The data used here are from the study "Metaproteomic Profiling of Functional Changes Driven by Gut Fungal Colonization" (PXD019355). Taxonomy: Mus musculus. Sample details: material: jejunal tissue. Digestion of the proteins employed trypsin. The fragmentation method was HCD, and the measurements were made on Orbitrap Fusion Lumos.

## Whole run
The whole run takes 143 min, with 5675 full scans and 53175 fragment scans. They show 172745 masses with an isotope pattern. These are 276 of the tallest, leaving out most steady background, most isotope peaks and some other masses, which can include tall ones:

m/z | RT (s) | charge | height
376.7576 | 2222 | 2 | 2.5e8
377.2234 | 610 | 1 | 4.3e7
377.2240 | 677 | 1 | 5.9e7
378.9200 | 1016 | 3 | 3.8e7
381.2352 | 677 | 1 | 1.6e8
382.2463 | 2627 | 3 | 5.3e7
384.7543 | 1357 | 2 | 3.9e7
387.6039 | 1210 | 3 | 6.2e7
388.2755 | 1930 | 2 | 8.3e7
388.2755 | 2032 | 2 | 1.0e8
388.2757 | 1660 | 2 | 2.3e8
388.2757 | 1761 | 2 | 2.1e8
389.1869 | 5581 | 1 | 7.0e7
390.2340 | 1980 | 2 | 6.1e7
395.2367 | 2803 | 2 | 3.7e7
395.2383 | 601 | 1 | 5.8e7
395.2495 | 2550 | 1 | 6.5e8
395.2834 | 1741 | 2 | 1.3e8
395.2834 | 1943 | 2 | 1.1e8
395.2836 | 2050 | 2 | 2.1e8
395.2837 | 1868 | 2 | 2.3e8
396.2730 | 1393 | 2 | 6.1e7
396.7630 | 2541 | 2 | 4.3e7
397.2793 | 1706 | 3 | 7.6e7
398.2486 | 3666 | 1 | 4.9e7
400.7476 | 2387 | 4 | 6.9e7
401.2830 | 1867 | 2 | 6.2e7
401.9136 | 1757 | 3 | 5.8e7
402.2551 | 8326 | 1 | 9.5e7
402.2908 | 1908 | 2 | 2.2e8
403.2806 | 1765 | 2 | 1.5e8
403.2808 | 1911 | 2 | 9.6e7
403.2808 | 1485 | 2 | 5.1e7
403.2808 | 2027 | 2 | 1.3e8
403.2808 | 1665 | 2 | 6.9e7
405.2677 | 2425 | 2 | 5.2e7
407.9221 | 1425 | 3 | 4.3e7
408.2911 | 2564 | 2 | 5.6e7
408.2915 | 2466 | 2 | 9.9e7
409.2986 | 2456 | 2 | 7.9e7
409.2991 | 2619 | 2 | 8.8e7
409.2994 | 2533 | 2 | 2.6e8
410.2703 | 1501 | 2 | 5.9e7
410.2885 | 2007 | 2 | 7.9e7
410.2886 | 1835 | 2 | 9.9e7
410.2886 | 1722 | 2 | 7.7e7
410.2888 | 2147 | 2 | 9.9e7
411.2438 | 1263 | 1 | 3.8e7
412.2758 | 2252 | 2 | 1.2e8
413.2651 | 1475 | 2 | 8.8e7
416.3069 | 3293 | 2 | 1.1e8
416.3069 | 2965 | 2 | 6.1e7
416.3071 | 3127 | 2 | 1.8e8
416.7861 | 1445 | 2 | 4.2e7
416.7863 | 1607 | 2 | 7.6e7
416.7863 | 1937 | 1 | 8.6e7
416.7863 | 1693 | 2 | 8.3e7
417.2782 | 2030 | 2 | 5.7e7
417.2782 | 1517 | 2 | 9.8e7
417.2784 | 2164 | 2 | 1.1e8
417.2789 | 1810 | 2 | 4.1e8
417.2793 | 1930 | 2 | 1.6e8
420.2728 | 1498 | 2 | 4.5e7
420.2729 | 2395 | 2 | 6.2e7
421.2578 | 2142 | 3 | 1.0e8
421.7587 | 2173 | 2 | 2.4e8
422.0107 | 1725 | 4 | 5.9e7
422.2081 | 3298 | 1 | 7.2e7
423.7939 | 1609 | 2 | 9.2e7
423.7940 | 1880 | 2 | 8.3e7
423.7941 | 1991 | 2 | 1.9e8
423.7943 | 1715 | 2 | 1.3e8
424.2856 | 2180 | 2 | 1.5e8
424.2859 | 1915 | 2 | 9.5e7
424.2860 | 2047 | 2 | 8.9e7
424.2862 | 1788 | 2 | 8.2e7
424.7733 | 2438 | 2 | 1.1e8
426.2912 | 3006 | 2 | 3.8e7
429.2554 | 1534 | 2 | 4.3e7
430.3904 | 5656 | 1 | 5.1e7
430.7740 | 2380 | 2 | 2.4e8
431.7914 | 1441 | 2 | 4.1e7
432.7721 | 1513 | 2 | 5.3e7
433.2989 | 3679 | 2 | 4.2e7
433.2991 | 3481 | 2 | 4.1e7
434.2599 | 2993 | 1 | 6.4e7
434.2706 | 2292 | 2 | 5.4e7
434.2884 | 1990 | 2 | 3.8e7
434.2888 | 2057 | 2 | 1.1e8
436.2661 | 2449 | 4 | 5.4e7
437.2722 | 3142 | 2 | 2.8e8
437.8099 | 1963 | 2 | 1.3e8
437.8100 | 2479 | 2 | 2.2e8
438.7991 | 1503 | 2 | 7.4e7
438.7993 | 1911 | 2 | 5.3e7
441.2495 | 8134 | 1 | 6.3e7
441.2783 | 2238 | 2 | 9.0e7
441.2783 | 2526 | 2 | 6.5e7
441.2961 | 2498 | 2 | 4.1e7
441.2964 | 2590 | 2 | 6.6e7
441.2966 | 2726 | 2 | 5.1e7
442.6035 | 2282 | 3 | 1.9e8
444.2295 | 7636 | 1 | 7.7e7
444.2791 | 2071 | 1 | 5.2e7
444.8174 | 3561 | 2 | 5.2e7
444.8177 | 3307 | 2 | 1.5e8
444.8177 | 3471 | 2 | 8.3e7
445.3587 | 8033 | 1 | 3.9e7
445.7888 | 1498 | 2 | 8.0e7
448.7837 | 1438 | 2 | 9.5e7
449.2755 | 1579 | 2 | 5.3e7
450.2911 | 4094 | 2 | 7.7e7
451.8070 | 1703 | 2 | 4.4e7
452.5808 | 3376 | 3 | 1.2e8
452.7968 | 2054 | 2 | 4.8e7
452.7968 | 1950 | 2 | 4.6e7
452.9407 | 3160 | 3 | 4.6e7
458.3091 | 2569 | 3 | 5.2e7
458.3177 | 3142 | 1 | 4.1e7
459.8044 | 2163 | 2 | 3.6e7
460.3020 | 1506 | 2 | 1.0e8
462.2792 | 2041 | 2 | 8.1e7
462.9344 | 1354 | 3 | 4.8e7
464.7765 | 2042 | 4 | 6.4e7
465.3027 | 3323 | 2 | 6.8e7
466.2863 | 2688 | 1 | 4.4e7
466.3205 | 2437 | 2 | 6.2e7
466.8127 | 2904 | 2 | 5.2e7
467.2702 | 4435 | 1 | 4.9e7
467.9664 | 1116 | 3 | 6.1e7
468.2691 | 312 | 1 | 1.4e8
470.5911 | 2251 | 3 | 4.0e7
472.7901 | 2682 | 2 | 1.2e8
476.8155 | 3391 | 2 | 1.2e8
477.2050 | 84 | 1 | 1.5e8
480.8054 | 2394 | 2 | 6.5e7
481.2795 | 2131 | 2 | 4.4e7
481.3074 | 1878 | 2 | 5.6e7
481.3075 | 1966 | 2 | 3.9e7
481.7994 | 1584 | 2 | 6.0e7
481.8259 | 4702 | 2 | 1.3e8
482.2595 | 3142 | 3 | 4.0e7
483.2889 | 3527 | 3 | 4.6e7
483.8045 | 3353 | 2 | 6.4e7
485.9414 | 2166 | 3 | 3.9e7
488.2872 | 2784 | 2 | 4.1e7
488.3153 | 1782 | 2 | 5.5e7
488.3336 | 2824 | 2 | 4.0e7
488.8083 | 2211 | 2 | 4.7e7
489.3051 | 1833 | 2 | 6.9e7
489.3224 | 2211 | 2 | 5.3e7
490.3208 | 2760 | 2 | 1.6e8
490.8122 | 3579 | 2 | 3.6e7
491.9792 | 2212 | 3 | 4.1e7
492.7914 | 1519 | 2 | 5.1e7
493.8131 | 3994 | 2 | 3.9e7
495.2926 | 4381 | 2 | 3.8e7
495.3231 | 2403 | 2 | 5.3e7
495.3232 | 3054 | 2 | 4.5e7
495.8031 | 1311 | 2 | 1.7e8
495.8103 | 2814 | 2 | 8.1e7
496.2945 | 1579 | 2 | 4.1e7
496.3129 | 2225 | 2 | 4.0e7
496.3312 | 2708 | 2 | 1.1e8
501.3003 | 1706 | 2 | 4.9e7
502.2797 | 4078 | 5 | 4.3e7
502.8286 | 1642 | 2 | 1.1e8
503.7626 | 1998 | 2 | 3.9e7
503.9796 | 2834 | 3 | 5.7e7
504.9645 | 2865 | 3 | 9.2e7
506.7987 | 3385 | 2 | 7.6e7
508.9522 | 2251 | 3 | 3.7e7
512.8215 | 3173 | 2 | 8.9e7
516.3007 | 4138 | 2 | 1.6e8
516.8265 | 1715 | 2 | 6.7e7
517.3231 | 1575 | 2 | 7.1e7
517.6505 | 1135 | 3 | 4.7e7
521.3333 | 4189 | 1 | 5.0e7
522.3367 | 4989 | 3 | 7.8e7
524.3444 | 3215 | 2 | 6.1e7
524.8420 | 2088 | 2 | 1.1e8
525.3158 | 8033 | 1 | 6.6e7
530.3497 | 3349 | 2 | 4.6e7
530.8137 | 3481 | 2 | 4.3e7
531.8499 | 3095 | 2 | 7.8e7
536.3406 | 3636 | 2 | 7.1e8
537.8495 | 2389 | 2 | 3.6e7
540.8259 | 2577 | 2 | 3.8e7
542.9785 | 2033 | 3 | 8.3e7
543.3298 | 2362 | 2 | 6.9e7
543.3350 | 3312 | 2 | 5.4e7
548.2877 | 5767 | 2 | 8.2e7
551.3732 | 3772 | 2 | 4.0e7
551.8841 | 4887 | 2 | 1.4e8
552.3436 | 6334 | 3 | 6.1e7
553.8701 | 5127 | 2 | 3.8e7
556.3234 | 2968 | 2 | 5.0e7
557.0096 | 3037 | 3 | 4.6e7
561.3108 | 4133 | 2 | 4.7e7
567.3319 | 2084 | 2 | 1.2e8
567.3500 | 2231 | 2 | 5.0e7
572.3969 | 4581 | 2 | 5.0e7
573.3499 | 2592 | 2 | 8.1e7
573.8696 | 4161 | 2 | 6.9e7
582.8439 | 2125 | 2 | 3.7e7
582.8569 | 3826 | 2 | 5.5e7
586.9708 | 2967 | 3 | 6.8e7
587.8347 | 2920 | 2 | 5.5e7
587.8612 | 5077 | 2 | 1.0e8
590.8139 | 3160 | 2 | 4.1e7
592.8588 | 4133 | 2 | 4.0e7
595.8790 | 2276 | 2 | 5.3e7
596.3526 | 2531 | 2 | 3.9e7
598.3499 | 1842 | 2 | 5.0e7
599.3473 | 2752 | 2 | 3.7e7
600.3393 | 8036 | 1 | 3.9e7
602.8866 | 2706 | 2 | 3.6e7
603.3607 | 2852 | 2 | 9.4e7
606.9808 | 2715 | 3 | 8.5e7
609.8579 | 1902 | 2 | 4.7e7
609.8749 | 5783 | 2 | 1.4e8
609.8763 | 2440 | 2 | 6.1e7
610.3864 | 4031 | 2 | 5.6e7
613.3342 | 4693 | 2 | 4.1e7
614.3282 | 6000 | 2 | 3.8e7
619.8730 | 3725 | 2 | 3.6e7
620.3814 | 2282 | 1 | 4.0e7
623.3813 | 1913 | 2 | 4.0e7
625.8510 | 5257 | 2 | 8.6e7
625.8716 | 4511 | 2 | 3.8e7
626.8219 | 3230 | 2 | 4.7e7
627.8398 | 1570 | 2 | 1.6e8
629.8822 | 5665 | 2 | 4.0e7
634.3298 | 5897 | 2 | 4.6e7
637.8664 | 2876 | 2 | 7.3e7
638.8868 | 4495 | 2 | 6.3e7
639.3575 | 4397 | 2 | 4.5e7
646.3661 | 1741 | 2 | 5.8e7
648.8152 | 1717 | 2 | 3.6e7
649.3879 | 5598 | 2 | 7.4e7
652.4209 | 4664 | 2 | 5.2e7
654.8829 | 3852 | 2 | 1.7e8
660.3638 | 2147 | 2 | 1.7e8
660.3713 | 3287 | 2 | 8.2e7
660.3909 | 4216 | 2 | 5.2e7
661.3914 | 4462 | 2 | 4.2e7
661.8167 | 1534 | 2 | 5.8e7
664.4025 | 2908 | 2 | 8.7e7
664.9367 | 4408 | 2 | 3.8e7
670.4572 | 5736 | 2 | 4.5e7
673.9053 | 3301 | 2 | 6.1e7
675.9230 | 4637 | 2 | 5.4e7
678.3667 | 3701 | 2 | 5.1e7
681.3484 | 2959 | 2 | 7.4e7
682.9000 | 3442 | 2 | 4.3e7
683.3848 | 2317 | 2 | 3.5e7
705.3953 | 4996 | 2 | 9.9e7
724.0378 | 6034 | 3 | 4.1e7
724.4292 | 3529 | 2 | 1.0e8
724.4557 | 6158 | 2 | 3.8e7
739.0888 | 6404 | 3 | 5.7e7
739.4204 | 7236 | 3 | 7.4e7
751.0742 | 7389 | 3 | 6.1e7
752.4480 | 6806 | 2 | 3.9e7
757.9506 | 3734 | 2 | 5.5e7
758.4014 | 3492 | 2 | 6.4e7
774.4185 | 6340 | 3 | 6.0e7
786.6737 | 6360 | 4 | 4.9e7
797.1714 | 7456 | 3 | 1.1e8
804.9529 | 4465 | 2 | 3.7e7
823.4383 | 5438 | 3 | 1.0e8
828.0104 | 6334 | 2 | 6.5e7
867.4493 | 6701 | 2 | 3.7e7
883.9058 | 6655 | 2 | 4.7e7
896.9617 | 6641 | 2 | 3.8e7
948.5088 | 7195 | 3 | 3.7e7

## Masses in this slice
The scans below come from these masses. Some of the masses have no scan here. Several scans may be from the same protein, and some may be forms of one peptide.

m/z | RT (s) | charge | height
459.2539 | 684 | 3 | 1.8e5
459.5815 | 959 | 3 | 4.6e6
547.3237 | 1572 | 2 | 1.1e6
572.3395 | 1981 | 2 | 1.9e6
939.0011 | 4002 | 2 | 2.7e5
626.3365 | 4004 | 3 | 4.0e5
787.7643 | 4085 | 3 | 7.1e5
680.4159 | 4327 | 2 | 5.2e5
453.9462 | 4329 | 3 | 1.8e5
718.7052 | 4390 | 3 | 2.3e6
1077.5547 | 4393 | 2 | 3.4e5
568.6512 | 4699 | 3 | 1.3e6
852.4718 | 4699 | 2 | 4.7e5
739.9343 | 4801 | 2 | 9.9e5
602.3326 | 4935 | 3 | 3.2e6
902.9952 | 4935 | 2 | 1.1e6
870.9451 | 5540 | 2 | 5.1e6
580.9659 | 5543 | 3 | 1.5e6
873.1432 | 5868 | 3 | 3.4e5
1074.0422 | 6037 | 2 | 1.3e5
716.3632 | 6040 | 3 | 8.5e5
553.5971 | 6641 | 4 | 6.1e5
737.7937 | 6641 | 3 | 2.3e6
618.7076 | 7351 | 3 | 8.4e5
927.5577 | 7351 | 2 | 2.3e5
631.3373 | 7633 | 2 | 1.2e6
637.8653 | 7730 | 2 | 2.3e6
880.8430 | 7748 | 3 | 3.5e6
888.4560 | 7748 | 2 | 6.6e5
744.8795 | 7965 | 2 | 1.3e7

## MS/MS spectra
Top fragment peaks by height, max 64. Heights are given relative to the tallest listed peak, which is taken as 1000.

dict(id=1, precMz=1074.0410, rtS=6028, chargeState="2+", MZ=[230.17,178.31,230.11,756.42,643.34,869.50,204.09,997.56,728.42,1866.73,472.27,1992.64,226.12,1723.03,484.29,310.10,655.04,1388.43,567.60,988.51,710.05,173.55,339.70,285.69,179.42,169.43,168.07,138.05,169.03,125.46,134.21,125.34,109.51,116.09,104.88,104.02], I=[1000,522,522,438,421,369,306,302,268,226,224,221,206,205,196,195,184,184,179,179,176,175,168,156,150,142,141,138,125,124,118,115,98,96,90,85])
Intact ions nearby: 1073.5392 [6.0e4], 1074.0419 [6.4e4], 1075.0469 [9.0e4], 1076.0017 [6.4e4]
Candidates, best first:
* [TMT6plex]-QNGNLLQMSPQVTYNPN: 90%
Peak assignments: 230.11 y2; 230.17 whole tag; 472.27 b2; 643.34 b4; 728.42 a5; 756.42 b5; 869.50 b6; 997.56 b7

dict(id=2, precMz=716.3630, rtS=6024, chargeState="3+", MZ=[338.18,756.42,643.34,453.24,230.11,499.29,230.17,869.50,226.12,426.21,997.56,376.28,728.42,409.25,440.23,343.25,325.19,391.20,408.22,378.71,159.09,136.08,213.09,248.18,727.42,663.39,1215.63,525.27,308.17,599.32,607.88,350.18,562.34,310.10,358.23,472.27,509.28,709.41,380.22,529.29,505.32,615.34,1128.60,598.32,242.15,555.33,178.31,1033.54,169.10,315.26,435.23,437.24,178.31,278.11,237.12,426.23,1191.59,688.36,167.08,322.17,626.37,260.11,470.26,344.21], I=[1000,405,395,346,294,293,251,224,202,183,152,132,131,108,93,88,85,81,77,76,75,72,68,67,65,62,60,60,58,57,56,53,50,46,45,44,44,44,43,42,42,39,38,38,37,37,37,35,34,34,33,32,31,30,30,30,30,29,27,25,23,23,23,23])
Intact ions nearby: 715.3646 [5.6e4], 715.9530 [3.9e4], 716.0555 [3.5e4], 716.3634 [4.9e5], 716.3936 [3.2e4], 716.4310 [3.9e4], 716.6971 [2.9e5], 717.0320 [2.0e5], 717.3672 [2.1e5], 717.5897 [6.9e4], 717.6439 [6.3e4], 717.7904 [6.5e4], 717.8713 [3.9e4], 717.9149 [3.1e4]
Same neutral mass as scan 1, at another charge and at about the same time. Shared peaks include that scan's b2, b4, b5, b6, b7 and y2.
Candidates, best first:
* [TMT6plex]-QNGNLLQMSPQVTYNPN: 99%
Peak assignments: 136.08 imm. Y; 213.09 y2-NH3; 230.11 y2; 230.17 whole tag; 325.19 int. PQV; 358.23 b1; 426.23 int. PQVT; 472.27 b2; 529.29 b3; 615.34 a4; 643.34 b4; 728.42 a5; 756.42 b5; 869.50 b6; 997.56 b7; 1128.60 b8; 1215.63 b9

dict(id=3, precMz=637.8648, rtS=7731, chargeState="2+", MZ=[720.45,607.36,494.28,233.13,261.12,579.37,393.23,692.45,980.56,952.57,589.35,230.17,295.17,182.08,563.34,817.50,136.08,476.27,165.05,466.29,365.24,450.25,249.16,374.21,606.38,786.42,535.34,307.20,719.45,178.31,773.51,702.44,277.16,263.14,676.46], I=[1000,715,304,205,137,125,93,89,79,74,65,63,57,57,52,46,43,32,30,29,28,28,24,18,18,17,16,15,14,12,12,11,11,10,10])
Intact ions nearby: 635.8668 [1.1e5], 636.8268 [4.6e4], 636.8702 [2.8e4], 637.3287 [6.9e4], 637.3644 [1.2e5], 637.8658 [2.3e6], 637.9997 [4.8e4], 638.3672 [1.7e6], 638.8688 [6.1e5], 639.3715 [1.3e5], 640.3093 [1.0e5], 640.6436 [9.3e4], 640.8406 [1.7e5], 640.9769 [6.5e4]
Candidates, best first:
* [TMT6plex]-YTLLPYLY: 99%
Peak assignments: 136.08 imm. Y; 182.08 y1; 230.17 whole tag; 233.13 int. PY-CO; 261.12 int. PY; 277.16 y2-H2O; 295.17 y2; 365.24 a1; 374.21 int. LPY; 393.23 b1; 466.29 a2; 476.27 b2-H2O; 494.28 b2; 579.37 a3; 589.35 b3-H2O; 607.36 b3; 692.45 a4; 702.44 b4-H2O; 720.45 b4; 817.50 b5; 952.57 a6; 980.56 b6

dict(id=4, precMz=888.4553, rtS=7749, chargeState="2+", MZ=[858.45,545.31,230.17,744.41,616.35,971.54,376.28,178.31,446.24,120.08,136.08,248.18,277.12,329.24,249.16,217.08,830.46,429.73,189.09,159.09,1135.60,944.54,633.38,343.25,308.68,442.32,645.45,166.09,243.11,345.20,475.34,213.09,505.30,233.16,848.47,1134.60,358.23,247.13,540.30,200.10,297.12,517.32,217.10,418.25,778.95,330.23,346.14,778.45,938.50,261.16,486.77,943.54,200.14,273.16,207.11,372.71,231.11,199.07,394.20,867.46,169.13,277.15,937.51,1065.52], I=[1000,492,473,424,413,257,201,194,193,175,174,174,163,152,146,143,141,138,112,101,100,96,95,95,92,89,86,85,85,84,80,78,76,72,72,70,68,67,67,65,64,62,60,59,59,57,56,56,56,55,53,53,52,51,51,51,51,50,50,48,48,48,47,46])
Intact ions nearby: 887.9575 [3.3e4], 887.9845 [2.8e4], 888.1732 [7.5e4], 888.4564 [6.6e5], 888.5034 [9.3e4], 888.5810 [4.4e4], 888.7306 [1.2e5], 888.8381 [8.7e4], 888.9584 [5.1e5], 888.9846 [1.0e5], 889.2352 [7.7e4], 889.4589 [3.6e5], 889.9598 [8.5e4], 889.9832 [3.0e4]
Candidates, best first:
* [TMT6plex]-DTVAQNIYLFSEF: 99%
Peak assignments: 120.08 imm. F; 136.08 imm. Y; 166.09 y1; 189.09 int. SE-CO; 199.07 int. SE-H2O; 200.10 int. AQ; 217.08 int. SE; 230.17 whole tag; 233.16 int. LF-CO; 243.11 int. QN; 249.16 int. IY-CO; 261.16 int. LF; 277.12 y2-H2O; 277.15 int. IY; 345.20 b1; 418.25 a2; 446.24 b2; 517.32 a3; 545.31 b3; 616.35 b4; 744.41 b5; 830.46 a6; 858.45 b6; 943.54 a7; 971.54 b7; 1134.60 b8

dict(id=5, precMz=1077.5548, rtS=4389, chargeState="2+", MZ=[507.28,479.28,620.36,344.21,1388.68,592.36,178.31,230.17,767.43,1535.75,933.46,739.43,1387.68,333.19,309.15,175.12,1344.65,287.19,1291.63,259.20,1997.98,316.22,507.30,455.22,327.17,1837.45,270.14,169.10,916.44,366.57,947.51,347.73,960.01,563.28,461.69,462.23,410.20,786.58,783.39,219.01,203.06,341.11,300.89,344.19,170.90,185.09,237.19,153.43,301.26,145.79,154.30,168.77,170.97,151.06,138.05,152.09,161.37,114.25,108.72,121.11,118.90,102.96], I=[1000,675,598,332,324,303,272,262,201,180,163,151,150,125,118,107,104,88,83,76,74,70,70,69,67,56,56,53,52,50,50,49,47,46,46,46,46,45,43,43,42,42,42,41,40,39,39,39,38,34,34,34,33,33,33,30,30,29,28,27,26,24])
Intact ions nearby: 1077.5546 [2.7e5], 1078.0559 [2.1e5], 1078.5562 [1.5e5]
Candidates, best first:
* [TMT6plex]-GGYIFPTQQPATTTEASR: 99%
Peak assignments: 169.10 int. PA; 175.12 y1; 230.17 whole tag; 259.20 a1; 270.14 int. PAT; 287.19 b1; 309.15 int. PTQ-H2O; 316.22 a2; 327.17 int. PTQ; 333.19 y3; 344.21 b2; 455.22 int. PTQQ; 462.23 y4; 479.28 a3; 507.28 b3; 563.28 y5; 592.36 a4; 620.36 b4; 739.43 a5; 767.43 b5; 916.44 y9-NH3; 933.46 y9; 947.51 b7-H2O; 1387.68 y13

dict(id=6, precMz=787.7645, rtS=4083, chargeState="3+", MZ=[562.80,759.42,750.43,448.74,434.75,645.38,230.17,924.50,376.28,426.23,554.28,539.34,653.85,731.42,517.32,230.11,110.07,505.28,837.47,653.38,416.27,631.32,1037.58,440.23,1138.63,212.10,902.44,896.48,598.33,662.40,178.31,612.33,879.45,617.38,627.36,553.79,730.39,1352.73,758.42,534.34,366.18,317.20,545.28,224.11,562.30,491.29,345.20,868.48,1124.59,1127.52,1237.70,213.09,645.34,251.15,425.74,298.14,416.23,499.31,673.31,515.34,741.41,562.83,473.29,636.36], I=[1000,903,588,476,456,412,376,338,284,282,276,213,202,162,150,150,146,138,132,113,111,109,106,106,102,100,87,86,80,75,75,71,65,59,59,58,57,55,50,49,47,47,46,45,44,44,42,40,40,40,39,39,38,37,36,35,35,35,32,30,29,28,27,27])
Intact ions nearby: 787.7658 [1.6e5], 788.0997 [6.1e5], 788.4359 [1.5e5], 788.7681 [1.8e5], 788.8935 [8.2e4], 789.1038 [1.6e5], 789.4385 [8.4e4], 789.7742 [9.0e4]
Candidates, best first:
* [TMT6plex]-SVTQNHLDVTISSPNYK[TMT6plex]: 99%
Peak assignments: 110.07 imm. H; 212.10 int. PN; 230.11 int. TQ; 230.17 whole tag; 251.15 int. HL; 317.20 b1; 366.18 int. HLD; 376.28 y1; 416.27 b2; 440.23 b6-NH3^2; 448.74 b6^2; 499.31 b3-H2O; 505.28 b7^2; 517.32 b3; 539.34 y2; 553.79 b8-H2O^2; 554.28 b8-NH3^2; 562.80 b8^2; 612.33 b9^2; 617.38 a4; 627.36 b4-H2O; 636.36 y3-NH3; 645.38 b4; 653.38 y3; 653.85 b10-H2O^2; 731.42 a5; 741.41 b5-H2O; 750.43 y4; 759.42 b5; 837.47 y5; 868.48 a6; 879.45 b6-NH3; 896.48 b6; 924.50 y6; 1037.58 y7; 1124.59 b8; 1138.63 y8; 1237.70 y9; 1352.73 y10

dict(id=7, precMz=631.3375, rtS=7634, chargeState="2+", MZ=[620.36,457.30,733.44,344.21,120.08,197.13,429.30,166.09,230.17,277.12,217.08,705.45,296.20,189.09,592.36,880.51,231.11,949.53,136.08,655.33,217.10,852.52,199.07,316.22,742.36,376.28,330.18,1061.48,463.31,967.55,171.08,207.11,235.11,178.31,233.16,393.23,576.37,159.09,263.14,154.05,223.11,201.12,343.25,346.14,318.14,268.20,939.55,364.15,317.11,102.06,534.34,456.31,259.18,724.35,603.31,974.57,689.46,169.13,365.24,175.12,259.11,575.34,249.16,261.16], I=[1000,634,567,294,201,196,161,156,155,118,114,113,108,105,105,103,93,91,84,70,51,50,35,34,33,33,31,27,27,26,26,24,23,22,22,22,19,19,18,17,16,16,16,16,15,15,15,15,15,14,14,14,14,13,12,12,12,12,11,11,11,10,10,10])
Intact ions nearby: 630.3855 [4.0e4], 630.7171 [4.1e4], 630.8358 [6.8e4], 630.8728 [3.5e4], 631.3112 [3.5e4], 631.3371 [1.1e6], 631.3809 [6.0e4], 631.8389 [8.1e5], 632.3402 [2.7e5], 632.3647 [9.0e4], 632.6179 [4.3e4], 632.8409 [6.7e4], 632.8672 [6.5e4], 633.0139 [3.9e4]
Compared with scan 4, the neutral mass is about 514.24 Da lighter. Shared peaks include that scan's y1. Moved by the same mass: that scan's b6 to 344.21 (b1 here), b7 to 457.30 (b2 here), b8 to 620.36 (b3 here).
Candidates, best first:
* [TMT6plex]-NIYLFSEF: 99%
Peak assignments: 102.06 imm. E; 120.08 imm. F; 136.08 imm. Y; 166.09 y1; 189.09 int. SE-CO; 199.07 int. SE-H2O; 207.11 int. FS-CO; 217.08 int. SE; 217.10 int. FS-H2O; 230.17 whole tag; 233.16 int. LF-CO; 235.11 int. FS; 261.16 int. LF; 277.12 y2-H2O; 316.22 a1; 344.21 b1; 364.15 y3-H2O; 429.30 a2; 457.30 b2; 592.36 a3; 620.36 b3; 705.45 a4; 733.44 b4; 852.52 a5; 880.51 b5; 939.55 a6; 949.53 b6-H2O; 967.55 b6

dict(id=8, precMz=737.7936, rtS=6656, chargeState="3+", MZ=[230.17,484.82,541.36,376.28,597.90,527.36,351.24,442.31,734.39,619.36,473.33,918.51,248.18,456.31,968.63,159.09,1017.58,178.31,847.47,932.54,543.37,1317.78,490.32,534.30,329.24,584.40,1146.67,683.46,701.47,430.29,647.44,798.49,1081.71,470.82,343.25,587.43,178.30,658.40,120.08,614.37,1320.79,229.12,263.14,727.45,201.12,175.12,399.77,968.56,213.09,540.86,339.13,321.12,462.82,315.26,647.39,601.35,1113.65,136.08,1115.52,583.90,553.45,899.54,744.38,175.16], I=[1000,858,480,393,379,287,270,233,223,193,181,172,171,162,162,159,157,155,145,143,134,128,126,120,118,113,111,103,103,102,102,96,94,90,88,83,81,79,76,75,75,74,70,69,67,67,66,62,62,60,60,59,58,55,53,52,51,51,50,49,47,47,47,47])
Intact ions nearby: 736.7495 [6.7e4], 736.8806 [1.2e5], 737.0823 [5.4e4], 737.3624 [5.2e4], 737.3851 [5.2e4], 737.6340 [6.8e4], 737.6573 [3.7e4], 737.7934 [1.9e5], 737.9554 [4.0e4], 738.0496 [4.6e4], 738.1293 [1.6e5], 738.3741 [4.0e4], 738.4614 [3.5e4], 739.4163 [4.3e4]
Candidates, best first:
* [TMT6plex]-K[TMT6plex]NPLGLIVALDENK[TMT6plex]: 99%
Peak assignments: 201.12 int. LD-CO; 229.12 int. LD; 230.17 whole tag; 351.24 b2^2; 376.28 y1; 399.77 b3^2; 456.31 b4^2; 484.82 b5^2; 490.32 y2; 541.36 b6^2; 587.43 b1; 597.90 b7^2; 601.35 y3-H2O; 619.36 y3; 647.44 b8^2; 683.46 b2-H2O; 701.47 b2; 734.39 y4; 847.47 y5; 918.51 y6; 968.63 b5; 1017.58 y7; 1081.71 b6

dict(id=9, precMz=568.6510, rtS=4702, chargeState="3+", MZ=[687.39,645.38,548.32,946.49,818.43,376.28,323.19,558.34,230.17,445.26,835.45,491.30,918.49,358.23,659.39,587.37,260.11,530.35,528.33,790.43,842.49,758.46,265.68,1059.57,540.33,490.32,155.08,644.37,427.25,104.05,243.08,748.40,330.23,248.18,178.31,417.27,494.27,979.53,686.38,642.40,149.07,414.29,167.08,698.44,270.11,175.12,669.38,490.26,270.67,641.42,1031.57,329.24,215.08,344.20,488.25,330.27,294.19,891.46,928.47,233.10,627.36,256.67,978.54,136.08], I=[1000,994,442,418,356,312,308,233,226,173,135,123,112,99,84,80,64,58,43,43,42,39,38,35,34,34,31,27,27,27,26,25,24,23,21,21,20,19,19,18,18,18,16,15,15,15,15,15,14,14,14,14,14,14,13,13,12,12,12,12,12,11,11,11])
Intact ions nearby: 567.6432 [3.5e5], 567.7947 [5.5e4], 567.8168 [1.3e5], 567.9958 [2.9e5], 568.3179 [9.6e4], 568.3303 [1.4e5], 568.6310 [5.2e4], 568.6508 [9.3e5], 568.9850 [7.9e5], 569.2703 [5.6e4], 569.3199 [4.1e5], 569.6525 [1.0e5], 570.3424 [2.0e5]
Candidates, best first:
* [TMT6plex]-QSIEMQLPGDK[TMT6plex]: 99%
Peak assignments: 104.05 imm. M; 155.08 int. PG; 230.17 whole tag; 260.11 int. MQ; 270.11 int. PGD; 323.19 y4^2; 330.23 a1; 358.23 b1; 376.28 y1; 417.27 a2; 427.25 b2-H2O; 445.26 b2; 491.30 y2; 530.35 a3; 540.33 b3-H2O; 548.32 y3; 558.34 b3; 627.36 y4-H2O; 645.38 y4; 659.39 a4; 669.38 b4-H2O; 687.39 b4; 758.46 y5; 790.43 a5; 818.43 b5; 918.49 a6; 928.47 b6-H2O; 946.49 b6; 1031.57 a7; 1059.57 b7

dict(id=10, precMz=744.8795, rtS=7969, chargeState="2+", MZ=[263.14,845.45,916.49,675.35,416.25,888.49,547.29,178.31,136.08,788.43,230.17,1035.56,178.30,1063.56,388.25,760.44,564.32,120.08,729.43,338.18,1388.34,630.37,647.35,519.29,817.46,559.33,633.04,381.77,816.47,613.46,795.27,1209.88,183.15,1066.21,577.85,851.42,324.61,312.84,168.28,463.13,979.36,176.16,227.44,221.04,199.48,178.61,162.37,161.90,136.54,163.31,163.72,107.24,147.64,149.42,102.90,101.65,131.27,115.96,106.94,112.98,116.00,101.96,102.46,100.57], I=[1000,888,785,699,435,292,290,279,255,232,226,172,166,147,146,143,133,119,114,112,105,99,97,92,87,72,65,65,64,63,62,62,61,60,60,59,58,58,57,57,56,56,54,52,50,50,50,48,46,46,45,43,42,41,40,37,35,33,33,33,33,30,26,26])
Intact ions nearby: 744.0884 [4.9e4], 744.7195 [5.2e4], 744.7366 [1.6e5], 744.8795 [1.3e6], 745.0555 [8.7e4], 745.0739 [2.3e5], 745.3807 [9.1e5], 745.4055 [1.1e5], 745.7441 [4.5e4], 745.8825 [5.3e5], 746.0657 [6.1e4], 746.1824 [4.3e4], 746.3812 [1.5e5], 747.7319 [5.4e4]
Candidates, best first:
* [TMT6plex]-WMQLGAFYPF: 99%
Peak assignments: 120.08 imm. F; 136.08 imm. Y; 230.17 whole tag; 263.14 y2; 388.25 a1; 416.25 b1; 519.29 a2; 547.29 b2; 647.35 a3; 675.35 b3; 760.44 a4; 788.43 b4; 817.46 a5; 845.45 b5; 888.49 a6; 916.49 b6; 1035.56 a7; 1063.56 b7

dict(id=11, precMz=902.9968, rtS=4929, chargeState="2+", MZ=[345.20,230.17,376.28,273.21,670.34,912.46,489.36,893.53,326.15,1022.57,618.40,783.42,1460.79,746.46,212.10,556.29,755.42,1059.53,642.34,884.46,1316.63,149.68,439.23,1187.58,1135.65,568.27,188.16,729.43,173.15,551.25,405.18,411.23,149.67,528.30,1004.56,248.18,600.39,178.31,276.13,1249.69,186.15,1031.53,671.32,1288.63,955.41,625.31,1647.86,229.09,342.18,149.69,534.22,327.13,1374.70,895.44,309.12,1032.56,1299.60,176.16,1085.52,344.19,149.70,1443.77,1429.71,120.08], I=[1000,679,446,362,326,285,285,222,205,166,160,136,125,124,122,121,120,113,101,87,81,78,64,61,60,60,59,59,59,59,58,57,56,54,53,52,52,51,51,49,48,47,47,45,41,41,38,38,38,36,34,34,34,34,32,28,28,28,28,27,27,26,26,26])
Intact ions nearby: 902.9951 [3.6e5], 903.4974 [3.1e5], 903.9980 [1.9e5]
Candidates, best first:
* [TMT6plex]-DPNNLEFQEIK[TMT6plex]: 99%
Peak assignments: 120.08 imm. F; 212.10 int. PN; 229.09 int. NN; 230.17 whole tag; 276.13 int. FQ; 326.15 int. PNN; 342.18 int. NNL; 345.20 b1; 376.28 y1; 405.18 int. EFQ; 439.23 int. PNNL; 489.36 y2; 528.30 a3; 534.22 int. EFQE; 556.29 b3; 568.27 int. PNNLE; 600.39 y3-H2O; 618.40 y3; 642.34 a4; 670.34 b4; 729.43 y4-NH3; 746.46 y4; 755.42 a5; 783.42 b5; 884.46 a6; 893.53 y5; 895.44 b6-NH3; 912.46 b6; 1004.56 y6-H2O; 1022.57 y6; 1031.53 a7; 1059.53 b7; 1135.65 y7; 1187.58 b8; 1249.69 y8; 1288.63 a9; 1299.60 b9-NH3; 1316.63 b9; 1429.71 b10; 1443.77 y10-NH3; 1460.79 y10

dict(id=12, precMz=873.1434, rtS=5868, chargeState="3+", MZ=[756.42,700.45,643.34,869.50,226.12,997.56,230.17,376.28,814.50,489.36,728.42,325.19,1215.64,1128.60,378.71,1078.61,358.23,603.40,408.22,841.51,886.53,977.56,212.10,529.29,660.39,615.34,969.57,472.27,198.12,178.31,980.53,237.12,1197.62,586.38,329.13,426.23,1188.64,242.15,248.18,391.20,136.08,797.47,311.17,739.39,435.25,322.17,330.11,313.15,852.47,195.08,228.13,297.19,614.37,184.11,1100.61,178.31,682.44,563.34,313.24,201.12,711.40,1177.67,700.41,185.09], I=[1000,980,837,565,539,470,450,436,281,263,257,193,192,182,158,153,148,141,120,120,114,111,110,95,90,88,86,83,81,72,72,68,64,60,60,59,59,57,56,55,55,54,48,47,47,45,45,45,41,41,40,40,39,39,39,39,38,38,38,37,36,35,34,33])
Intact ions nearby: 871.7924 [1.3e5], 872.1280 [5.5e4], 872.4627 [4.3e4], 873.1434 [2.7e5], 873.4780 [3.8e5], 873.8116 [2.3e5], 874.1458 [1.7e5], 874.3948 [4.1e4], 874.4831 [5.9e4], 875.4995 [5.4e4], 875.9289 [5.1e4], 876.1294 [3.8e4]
Against scan 1, this peptide measures about 470.34 Da heavier. The peaks in common include scan 1's b2, b4, b5, b6 and b7. Shifted by that mass: that scan's y2 to 700.45 (y4 here).
Candidates, best first:
* [TMT6plex]-QNGNLLQMSPQVTYNPNLK[TMT6plex]: 99%
Peak assignments: 136.08 imm. Y; 184.11 int. NP-CO; 185.09 int. SP; 198.12 int. PQ-CO; 201.12 int. VT; 212.10 int. NP; 226.12 int. PQ; 228.13 int. NL; 230.17 whole tag; 242.15 int. LQ; 313.15 int. SPQ; 325.19 int. PQV; 358.23 b1; 376.28 y1; 426.23 int. PQVT; 472.27 b2; 489.36 y2; 529.29 b3; 586.38 y3-NH3; 603.40 y3; 615.34 a4; 643.34 b4; 682.44 y4-H2O; 700.45 y4; 728.42 a5; 739.39 b5-NH3; 756.42 b5; 797.47 y5-NH3; 814.50 y5; 841.51 a6; 852.47 b6-NH3; 869.50 b6; 969.57 a7; 977.56 y6; 980.53 b7-NH3; 997.56 b7; 1078.61 y7; 1100.61 a8; 1128.60 b8; 1177.67 y8; 1197.62 b9-H2O; 1215.64 b9

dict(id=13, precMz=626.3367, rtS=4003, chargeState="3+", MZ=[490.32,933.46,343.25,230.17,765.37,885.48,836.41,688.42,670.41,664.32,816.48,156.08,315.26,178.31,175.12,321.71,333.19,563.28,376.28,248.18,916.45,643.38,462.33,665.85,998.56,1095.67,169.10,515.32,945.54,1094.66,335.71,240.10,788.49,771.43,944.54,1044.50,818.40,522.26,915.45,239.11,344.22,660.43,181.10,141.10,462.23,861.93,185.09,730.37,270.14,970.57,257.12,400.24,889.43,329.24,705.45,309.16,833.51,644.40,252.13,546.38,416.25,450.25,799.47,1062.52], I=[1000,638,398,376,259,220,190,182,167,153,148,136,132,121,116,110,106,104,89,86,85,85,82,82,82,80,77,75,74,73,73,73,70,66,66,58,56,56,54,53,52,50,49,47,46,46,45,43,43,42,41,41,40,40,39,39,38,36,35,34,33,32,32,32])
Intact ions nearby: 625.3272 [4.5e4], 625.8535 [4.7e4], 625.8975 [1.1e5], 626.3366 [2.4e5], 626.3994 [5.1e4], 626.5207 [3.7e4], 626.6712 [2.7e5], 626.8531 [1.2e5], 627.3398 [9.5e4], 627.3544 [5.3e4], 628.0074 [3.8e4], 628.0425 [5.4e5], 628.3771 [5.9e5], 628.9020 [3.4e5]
Relative to scan 5, this peptide measures about 277.11 Da lighter. Shared peaks include scan 5's y1, y3, y4, y5 and y9. Moved by the same mass: that scan's b4 to 343.25 (b1 here), b5 to 490.32 (b2 here).
Candidates, best first:
* [TMT6plex]-IFPTQQPATTTEASR: 99%
Peak assignments: 141.10 int. PA-CO; 169.10 int. PA; 175.12 y1; 230.17 whole tag; 252.13 int. PAT-H2O; 257.12 int. QQ; 270.14 int. PAT; 315.26 a1; 333.19 y3; 343.25 b1; 462.23 y4; 462.33 a2; 490.32 b2; 522.26 y10-H2O^2; 563.28 y5; 660.43 a4; 664.32 y6; 670.41 b4-H2O; 688.42 b4; 765.37 y7; 788.49 a5; 816.48 b5; 818.40 y8-H2O; 836.41 y8; 915.45 y9-H2O; 933.46 y9; 944.54 b6; 945.54 b6 M+1; 1044.50 y10-NH3

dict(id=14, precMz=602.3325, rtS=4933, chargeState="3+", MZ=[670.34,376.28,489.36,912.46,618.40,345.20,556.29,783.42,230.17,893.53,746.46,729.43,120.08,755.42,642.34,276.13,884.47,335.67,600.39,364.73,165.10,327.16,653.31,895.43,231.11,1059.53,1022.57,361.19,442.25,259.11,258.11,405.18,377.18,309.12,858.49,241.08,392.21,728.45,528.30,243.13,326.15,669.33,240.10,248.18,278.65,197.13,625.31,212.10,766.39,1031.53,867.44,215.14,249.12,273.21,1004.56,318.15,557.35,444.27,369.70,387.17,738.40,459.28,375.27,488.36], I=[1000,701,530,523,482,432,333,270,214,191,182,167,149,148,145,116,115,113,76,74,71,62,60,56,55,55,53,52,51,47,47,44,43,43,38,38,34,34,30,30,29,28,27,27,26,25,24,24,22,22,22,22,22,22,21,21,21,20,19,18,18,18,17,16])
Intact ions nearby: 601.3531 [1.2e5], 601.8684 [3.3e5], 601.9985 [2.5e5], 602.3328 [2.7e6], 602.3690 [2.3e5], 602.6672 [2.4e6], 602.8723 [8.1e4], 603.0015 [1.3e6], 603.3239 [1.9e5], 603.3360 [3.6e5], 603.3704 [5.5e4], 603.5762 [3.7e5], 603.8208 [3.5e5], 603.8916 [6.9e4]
Same neutral mass as scan 11, at another charge and at about the same time. The peaks in common include scan 11's b6, b7, y1, y2, y3, y4, y5 and y6.
Candidates, best first:
* [TMT6plex]-DPNNLEFQEIK[TMT6plex]: 99%
Peak assignments: 120.08 imm. F; 212.10 int. PN; 215.14 int. LE-CO; 230.17 whole tag; 240.10 int. QE-H2O; 243.13 int. LE; 258.11 int. QE; 276.13 int. FQ; 326.15 int. PNN; 345.20 b1; 364.73 y4-H2O^2; 376.28 y1; 387.17 int. EFQ-H2O; 405.18 int. EFQ; 442.25 b2; 489.36 y2; 528.30 a3; 556.29 b3; 600.39 y3-H2O; 618.40 y3; 642.34 a4; 653.31 b4-NH3; 670.34 b4; 728.45 y4-H2O; 729.43 y4-NH3; 746.46 y4; 755.42 a5; 766.39 b5-NH3; 783.42 b5; 884.47 a6; 893.53 y5; 895.43 b6-NH3; 912.46 b6; 1004.56 y6-H2O; 1022.57 y6; 1031.53 a7; 1059.53 b7

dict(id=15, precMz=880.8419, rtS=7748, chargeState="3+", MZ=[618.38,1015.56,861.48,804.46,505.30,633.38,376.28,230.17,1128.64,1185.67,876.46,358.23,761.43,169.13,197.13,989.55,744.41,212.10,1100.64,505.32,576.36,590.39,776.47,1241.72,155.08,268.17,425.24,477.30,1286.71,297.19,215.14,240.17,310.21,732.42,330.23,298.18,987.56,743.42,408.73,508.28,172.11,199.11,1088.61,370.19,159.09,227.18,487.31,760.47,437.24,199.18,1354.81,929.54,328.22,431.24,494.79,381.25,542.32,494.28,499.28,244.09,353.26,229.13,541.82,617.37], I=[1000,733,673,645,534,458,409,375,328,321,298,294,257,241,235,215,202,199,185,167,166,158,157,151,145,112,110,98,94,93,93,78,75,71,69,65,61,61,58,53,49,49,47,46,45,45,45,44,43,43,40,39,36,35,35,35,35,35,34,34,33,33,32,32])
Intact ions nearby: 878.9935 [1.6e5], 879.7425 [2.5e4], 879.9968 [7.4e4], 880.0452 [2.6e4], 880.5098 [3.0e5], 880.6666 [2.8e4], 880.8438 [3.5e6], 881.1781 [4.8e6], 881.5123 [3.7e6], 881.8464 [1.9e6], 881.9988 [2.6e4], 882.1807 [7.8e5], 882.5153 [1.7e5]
Candidates, best first:
* [TMT6plex]-QFLWGPGLLITPVLDQGAEK[TMT6plex]: 99%
Peak assignments: 155.08 int. GP; 159.09 imm. W; 169.13 int. PV-CO; 197.13 int. PV; 199.11 int. TP; 199.18 int. LL-CO; 212.10 int. GPG; 215.14 int. IT; 227.18 int. LL; 230.17 whole tag; 244.09 int. DQ; 268.17 int. PGL; 298.18 int. TPV; 310.21 int. PVL; 328.22 int. LIT; 330.23 a1; 358.23 b1; 376.28 y1; 381.25 int. PGLL; 425.24 int. PVLD; 477.30 a2; 487.31 y2-H2O; 505.30 b2; 505.32 y2; 576.36 y3; 590.39 a3; 618.38 b3; 633.38 y4; 743.42 y5-H2O; 744.41 y5-NH3; 761.43 y5; 776.47 a4; 804.46 b4; 861.48 b5; 876.46 y6; 987.56 a7; 989.55 y7; 1015.56 b7; 1088.61 y8; 1100.64 a8; 1128.64 b8; 1185.67 y9; 1241.72 b9; 1286.71 y10; 1354.81 b10

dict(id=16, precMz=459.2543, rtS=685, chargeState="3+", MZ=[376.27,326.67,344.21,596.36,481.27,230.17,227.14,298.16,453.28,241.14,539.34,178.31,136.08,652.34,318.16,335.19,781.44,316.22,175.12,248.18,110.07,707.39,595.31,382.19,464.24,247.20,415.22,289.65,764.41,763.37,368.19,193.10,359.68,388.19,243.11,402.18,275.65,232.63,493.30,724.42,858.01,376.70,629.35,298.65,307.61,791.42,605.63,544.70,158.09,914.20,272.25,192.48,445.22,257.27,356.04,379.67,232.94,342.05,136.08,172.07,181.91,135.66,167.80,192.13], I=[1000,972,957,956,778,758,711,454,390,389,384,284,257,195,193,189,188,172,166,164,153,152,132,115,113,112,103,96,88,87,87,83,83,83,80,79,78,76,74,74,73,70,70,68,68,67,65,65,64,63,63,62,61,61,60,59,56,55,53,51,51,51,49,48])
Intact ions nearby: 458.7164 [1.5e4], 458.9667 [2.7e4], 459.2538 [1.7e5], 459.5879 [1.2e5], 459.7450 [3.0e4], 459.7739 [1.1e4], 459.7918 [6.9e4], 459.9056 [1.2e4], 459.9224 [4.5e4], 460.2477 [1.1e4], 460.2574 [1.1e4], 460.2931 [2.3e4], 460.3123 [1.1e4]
Candidates, best first:
* [TMT6plex]-NHNGQGYK[TMT6plex]: 99%
Peak assignments: 110.07 imm. H; 136.08 imm. Y; 172.07 int. NG; 230.17 whole tag; 232.63 b2-NH3^2; 241.14 b2^2; 243.11 int. GQG; 289.65 b3-NH3^2; 298.16 b3^2; 316.22 a1; 318.16 b4-NH3^2; 326.67 b4^2; 344.21 b1; 376.27 y1; 382.19 b5-NH3^2; 453.28 a2; 464.24 b2-NH3; 481.27 b2; 539.34 y2; 595.31 b3; 596.36 y3; 652.34 b4; 707.39 y4-NH3; 724.42 y4; 763.37 b5-NH3; 764.41 y5-NH3; 781.44 y5

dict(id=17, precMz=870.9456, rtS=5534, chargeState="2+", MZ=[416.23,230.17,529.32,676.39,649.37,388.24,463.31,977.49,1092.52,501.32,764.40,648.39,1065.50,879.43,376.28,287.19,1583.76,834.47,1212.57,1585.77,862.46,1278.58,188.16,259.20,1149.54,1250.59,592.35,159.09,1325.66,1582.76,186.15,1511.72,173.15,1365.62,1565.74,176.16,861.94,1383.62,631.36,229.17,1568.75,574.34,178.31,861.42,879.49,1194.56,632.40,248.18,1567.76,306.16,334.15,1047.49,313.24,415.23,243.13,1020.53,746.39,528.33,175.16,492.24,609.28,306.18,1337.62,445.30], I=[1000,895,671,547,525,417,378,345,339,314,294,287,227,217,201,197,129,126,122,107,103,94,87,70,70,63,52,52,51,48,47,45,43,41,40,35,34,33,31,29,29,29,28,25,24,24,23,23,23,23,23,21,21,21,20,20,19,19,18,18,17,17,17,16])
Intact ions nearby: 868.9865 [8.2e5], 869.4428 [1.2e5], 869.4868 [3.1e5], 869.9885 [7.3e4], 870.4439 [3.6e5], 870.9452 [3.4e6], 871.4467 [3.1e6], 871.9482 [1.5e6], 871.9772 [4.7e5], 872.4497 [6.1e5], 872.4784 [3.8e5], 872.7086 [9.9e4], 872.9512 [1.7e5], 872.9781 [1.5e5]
Candidates, best first:
* [TMT6plex]-GELFWDDGESK[TMT6plex]: 99%
Peak assignments: 159.09 imm. W; 230.17 whole tag; 243.13 int. EL; 259.20 a1; 287.19 b1; 306.16 int. FW-CO; 334.15 int. FW; 376.28 y1; 388.24 a2; 416.23 b2; 445.30 y2-H2O; 463.31 y2; 501.32 a3; 529.32 b3; 574.34 y3-H2O; 592.35 y3; 631.36 y4-H2O; 648.39 a4; 649.37 y4; 676.39 b4; 746.39 y5-H2O; 764.40 y5; 834.47 a5; 861.42 y6-H2O; 861.94 precursor-H2O^2; 862.46 b5; 879.43 y6; 977.49 b6; 1047.49 y7-H2O; 1065.50 y7; 1092.52 b7; 1149.54 b8; 1194.56 y8-H2O; 1212.57 y8; 1250.59 a9; 1278.58 b9; 1325.66 y9; 1337.62 a10; 1365.62 b10

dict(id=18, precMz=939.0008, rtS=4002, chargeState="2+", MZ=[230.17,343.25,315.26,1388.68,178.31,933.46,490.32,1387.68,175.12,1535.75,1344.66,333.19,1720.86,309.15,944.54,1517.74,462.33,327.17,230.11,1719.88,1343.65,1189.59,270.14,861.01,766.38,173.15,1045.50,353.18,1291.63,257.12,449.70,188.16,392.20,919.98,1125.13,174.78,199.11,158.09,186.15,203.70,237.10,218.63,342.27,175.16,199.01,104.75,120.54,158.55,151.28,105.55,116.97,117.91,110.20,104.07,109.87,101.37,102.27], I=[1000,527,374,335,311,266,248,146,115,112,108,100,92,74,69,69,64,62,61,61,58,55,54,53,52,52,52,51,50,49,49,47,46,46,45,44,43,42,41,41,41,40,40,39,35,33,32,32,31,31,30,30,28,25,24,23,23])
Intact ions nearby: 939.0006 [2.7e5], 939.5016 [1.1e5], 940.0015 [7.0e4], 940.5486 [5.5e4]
The same neutral mass as scan 13, at another charge and at about the same time. The peaks in common include scan 13's b1, b2, b6, y1, y3 and y9.
Candidates, best first:
* [TMT6plex]-IFPTQQPATTTEASR: 75%
* anything else: 25%
Peak assignments: 158.09 y1-NH3; 175.12 y1; 230.17 whole tag; 270.14 int. PAT; 309.15 int. PTQ-H2O; 315.26 a1; 327.17 int. PTQ; 333.19 y3; 343.25 b1; 462.33 a2; 490.32 b2; 933.46 y9; 944.54 b6; 1189.59 y11; 1387.68 y13

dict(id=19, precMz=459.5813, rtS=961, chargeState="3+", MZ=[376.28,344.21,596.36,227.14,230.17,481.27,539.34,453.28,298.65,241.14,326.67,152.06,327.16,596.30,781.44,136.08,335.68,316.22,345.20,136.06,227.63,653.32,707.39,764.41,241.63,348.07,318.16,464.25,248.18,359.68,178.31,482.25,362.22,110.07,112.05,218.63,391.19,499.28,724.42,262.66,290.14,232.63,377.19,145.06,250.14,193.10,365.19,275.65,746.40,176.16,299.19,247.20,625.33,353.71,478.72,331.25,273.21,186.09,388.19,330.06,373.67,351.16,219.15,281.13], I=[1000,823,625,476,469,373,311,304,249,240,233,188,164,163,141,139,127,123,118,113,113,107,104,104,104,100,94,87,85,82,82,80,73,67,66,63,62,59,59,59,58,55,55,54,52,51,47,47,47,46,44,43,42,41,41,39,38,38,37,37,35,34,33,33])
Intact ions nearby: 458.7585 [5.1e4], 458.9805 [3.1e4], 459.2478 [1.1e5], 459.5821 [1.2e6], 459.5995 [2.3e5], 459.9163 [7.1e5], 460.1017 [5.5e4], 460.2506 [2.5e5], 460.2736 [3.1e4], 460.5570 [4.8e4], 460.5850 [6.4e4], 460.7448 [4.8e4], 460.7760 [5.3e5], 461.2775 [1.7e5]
Compared with scan 16, the neutral mass is about 0.98 Da heavier. The peaks in common include that scan's b1, b2, b2^2, y1, y2, y3, y4 and y5. Shifted by that mass, divided by the ion's charge: that scan's b3 to 596.30, b3^2 to 298.65, b4 to 653.32, b4^2 to 327.16.
Candidates, best first:
* [TMT6plex]-NHN[Deamidated]GQGYK[TMT6plex]: 98%
Peak assignments: 110.07 imm. H; 136.08 imm. Y; 186.09 int. GQ; 230.17 whole tag; 232.63 b2-NH3^2; 241.14 b2^2; 290.14 b3-NH3^2; 298.65 b3^2; 316.22 a1; 318.16 b4-H2O^2; 327.16 b4^2; 344.21 b1; 376.28 y1; 391.19 b5^2; 453.28 a2; 464.25 b2-NH3; 481.27 b2; 539.34 y2; 596.30 b3; 596.36 y3; 625.33 a4; 653.32 b4; 707.39 y4-NH3; 724.42 y4; 764.41 y5-NH3; 781.44 y5

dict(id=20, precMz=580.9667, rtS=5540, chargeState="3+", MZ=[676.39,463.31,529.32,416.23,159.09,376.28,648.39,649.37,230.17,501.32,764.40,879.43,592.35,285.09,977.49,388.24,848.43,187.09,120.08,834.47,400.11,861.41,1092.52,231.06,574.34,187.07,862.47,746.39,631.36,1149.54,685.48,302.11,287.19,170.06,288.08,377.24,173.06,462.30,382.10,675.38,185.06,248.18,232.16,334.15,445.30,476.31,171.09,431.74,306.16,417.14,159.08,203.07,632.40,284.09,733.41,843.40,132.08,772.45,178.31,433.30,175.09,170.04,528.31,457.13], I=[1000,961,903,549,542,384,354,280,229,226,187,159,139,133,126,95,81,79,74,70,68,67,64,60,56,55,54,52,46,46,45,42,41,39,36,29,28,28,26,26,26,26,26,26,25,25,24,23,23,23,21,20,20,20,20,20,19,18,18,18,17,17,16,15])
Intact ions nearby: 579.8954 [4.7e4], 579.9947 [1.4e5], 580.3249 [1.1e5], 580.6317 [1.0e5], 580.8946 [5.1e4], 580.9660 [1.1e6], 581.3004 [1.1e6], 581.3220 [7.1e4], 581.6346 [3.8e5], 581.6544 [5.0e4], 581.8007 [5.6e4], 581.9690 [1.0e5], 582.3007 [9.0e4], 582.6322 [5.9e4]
Same neutral mass as scan 17, at another charge and at about the same time. The peaks in common include that scan's b7, b8, y1, y2, y3, y4, y5 and y6.
Candidates, best first:
* [TMT6plex]-GELFWDDGESK[TMT6plex]: 99%
Peak assignments: 120.08 imm. F; 159.08 int. GE-CO; 159.09 imm. W; 173.06 int. DG; 187.07 int. GE; 203.07 int. DD-CO; 230.17 whole tag; 231.06 int. DD; 232.16 y2^2; 287.19 b1; 288.08 int. DDG; 302.11 int. WD; 306.16 int. FW-CO; 334.15 int. FW; 376.28 y1; 388.24 a2; 416.23 b2; 417.14 int. WDD; 445.30 y2-H2O; 463.31 y2; 501.32 a3; 529.32 b3; 574.34 y3-H2O; 592.35 y3; 631.36 y4-H2O; 648.39 a4; 649.37 y4; 676.39 b4; 746.39 y5-H2O; 764.40 y5; 834.47 a5; 861.41 y6-H2O; 862.47 b5; 879.43 y6; 977.49 b6; 1092.52 b7; 1149.54 b8

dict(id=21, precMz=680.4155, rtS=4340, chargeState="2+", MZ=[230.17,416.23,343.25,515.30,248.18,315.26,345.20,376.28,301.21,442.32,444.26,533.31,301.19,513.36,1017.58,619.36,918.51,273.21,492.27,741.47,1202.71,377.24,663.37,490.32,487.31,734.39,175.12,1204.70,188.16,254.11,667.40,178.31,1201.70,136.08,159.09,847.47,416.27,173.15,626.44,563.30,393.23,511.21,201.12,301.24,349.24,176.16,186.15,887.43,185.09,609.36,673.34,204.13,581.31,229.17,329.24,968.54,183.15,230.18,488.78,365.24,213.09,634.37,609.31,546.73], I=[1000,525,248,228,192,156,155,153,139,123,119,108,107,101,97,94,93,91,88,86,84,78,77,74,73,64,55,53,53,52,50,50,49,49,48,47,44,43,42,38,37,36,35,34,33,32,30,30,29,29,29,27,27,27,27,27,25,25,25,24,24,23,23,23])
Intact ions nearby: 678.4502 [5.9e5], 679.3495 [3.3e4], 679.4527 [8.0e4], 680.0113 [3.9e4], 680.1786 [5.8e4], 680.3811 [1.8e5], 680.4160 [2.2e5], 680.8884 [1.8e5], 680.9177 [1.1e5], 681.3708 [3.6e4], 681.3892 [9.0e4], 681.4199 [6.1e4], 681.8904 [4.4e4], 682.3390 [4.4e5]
Against scan 8, the neutral mass is about 851.54 Da lighter. Recurring here: scan 8's y1, y2, y3, y4, y5, y6 and y7.
Candidates, best first:
* [TMT6plex]-IVALDENK[TMT6plex]: 99%
Peak assignments: 230.17 whole tag; 315.26 a1; 343.25 b1; 376.28 y1; 442.32 b2; 490.32 y2; 513.36 b3; 619.36 y3; 626.44 b4; 734.39 y4; 741.47 b5; 847.47 y5; 918.51 y6; 1017.58 y7

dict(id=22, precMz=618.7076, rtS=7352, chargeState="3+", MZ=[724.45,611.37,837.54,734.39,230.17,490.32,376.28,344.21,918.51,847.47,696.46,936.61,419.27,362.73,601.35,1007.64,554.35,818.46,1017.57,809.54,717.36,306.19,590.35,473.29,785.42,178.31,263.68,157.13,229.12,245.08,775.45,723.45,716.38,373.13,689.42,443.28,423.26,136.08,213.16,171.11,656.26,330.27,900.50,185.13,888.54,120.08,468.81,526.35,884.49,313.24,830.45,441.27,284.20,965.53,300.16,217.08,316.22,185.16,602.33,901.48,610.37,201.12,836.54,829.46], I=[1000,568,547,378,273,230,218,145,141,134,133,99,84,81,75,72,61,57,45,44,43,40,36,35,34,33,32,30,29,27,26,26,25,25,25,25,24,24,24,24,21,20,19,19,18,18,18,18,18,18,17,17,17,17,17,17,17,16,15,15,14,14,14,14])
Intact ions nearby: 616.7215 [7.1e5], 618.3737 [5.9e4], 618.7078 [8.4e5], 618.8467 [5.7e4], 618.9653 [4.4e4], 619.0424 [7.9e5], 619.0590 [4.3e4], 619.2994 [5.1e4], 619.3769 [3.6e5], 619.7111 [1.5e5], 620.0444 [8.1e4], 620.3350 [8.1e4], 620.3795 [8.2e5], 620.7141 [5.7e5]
Relative to scan 8, the neutral mass is about 357.26 Da lighter. The peaks in common include that scan's y1, y2, y4, y5, y6 and y7. Shifted by that mass: that scan's b2 to 344.21 (b1 here), b5 to 611.37 (b4 here), b6 to 724.45 (b5 here).
Candidates, best first:
* [TMT6plex]-NPLGLIVALDENK[TMT6plex]: 99%
Peak assignments: 157.13 int. AL-CO; 171.11 int. LG; 185.13 int. AL; 185.16 int. IV-CO; 201.12 int. LD-CO; 213.16 int. IV; 217.08 int. DE-CO; 229.12 int. LD; 230.17 whole tag; 245.08 int. DE; 284.20 int. LGL; 300.16 int. ALD; 316.22 a1; 344.21 b1; 376.28 y1; 423.26 b2-H2O; 441.27 b2; 473.29 y2-NH3; 490.32 y2; 526.35 a3; 554.35 b3; 601.35 y3-H2O; 602.33 y3-NH3; 611.37 b4; 696.46 a5; 716.38 y4-H2O; 717.36 y4-NH3; 724.45 b5; 734.39 y4; 809.54 a6; 829.46 y5-H2O; 830.45 y5-NH3; 837.54 b6; 847.47 y5; 900.50 y6-H2O; 901.48 y6-NH3; 918.51 y6; 936.61 b7; 1007.64 b8; 1017.57 y7

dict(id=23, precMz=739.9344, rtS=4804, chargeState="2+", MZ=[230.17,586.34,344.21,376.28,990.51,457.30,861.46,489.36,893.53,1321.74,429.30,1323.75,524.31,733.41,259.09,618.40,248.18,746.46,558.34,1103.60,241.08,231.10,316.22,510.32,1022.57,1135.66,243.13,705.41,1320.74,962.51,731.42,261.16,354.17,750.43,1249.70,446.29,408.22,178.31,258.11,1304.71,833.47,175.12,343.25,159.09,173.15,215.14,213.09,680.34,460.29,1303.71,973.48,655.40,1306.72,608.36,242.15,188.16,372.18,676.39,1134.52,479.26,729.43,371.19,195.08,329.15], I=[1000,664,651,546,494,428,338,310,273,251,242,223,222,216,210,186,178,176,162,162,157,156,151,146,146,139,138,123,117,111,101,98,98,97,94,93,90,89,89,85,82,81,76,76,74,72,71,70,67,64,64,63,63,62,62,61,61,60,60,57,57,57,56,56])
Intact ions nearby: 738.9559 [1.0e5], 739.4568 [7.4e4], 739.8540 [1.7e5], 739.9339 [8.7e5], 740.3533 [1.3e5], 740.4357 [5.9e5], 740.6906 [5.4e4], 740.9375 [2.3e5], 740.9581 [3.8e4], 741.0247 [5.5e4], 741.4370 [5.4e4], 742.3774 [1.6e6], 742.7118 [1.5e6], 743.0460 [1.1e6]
Against scan 14, this peptide measures about 326.12 Da lighter. The peaks in common include scan 14's y1, y2, y3, y4, y5 and y6. Moved by the same mass: that scan's b4 to 344.21 (b1 here), b5 to 457.30 (b2 here), b6 to 586.34 (b3 here), b7 to 733.41 (b4 here).
Candidates, best first:
* [TMT6plex]-NLEFQEIK[TMT6plex]: 99%
Peak assignments: 215.14 int. LE-CO; 230.17 whole tag; 243.13 int. LE; 258.11 int. QE; 316.22 a1; 344.21 b1; 371.19 int. QEI; 376.28 y1; 429.30 a2; 457.30 b2; 489.36 y2; 558.34 a3; 586.34 b3; 618.40 y3; 705.41 a4; 729.43 y4-NH3; 731.42 precursor-NH3^2; 733.41 b4; 746.46 y4; 833.47 a5; 861.46 b5; 893.53 y5; 962.51 a6; 973.48 b6-NH3; 990.51 b6; 1022.57 y6; 1103.60 b7; 1135.66 y7

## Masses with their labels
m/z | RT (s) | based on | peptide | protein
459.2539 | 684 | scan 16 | [TMT6plex]-NHNGQGYK[TMT6plex] | Mgam
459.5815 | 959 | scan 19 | [TMT6plex]-NHN[Deamidated]GQGYK[TMT6plex] | Mgam
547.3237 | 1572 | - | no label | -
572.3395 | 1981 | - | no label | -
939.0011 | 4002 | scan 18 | [TMT6plex]-IFPTQQPATTTEASR (uncertain) | Mgam, if the peptide is right
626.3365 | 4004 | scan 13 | [TMT6plex]-IFPTQQPATTTEASR | Mgam
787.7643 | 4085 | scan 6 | [TMT6plex]-SVTQNHLDVTISSPNYK[TMT6plex] | Mgam
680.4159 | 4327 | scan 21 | [TMT6plex]-IVALDENK[TMT6plex] | Mgam
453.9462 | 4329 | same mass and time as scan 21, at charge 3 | [TMT6plex]-IVALDENK[TMT6plex] | Mgam
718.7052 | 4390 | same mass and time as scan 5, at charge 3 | [TMT6plex]-GGYIFPTQQPATTTEASR | Mgam
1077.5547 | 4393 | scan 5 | [TMT6plex]-GGYIFPTQQPATTTEASR | Mgam
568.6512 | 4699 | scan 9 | [TMT6plex]-QSIEMQLPGDK[TMT6plex] | Mgam
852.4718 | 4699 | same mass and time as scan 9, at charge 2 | [TMT6plex]-QSIEMQLPGDK[TMT6plex] | Mgam
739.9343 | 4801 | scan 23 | [TMT6plex]-NLEFQEIK[TMT6plex] | Mgam
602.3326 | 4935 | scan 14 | [TMT6plex]-DPNNLEFQEIK[TMT6plex] | Mgam
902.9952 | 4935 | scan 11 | [TMT6plex]-DPNNLEFQEIK[TMT6plex] | Mgam
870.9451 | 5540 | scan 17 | [TMT6plex]-GELFWDDGESK[TMT6plex] | Mgam
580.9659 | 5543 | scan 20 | [TMT6plex]-GELFWDDGESK[TMT6plex] | Mgam
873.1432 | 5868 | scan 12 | [TMT6plex]-QNGNLLQMSPQVTYNPNLK[TMT6plex] | Mgam
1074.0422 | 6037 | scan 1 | [TMT6plex]-QNGNLLQMSPQVTYNPN | Mgam
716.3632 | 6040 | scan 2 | [TMT6plex]-QNGNLLQMSPQVTYNPN | Mgam
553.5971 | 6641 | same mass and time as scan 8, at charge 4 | [TMT6plex]-K[TMT6plex]NPLGLIVALDENK[TMT6plex] | Mgam
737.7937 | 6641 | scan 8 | [TMT6plex]-K[TMT6plex]NPLGLIVALDENK[TMT6plex] | Mgam
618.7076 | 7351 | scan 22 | [TMT6plex]-NPLGLIVALDENK[TMT6plex] | Mgam
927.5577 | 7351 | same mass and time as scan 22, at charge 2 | [TMT6plex]-NPLGLIVALDENK[TMT6plex] | Mgam
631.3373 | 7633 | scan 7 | [TMT6plex]-NIYLFSEF | Mgam
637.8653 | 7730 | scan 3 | [TMT6plex]-YTLLPYLY | Mgam
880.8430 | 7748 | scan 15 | [TMT6plex]-QFLWGPGLLITPVLDQGAEK[TMT6plex] | Mgam
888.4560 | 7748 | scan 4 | [TMT6plex]-DTVAQNIYLFSEF | Mgam
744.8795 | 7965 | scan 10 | [TMT6plex]-WMQLGAFYPF | Mgam

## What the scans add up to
- Scans 1, 2, 3, 4, 5, 6, 7, 8, 9, 10, 11, 12, 13, 14, 15, 16, 17, 19, 20, 21, 22 and 23: 18 peptides of Sucrase-isomaltase, intestinal (Mgam, A0A571BF69). These scans cover residues 647-656, 659-666, 691-698, 731-750, 774-784, 791-822, 826-877 and 891-909 of its 3616 residues. Scan 18 may belong here too.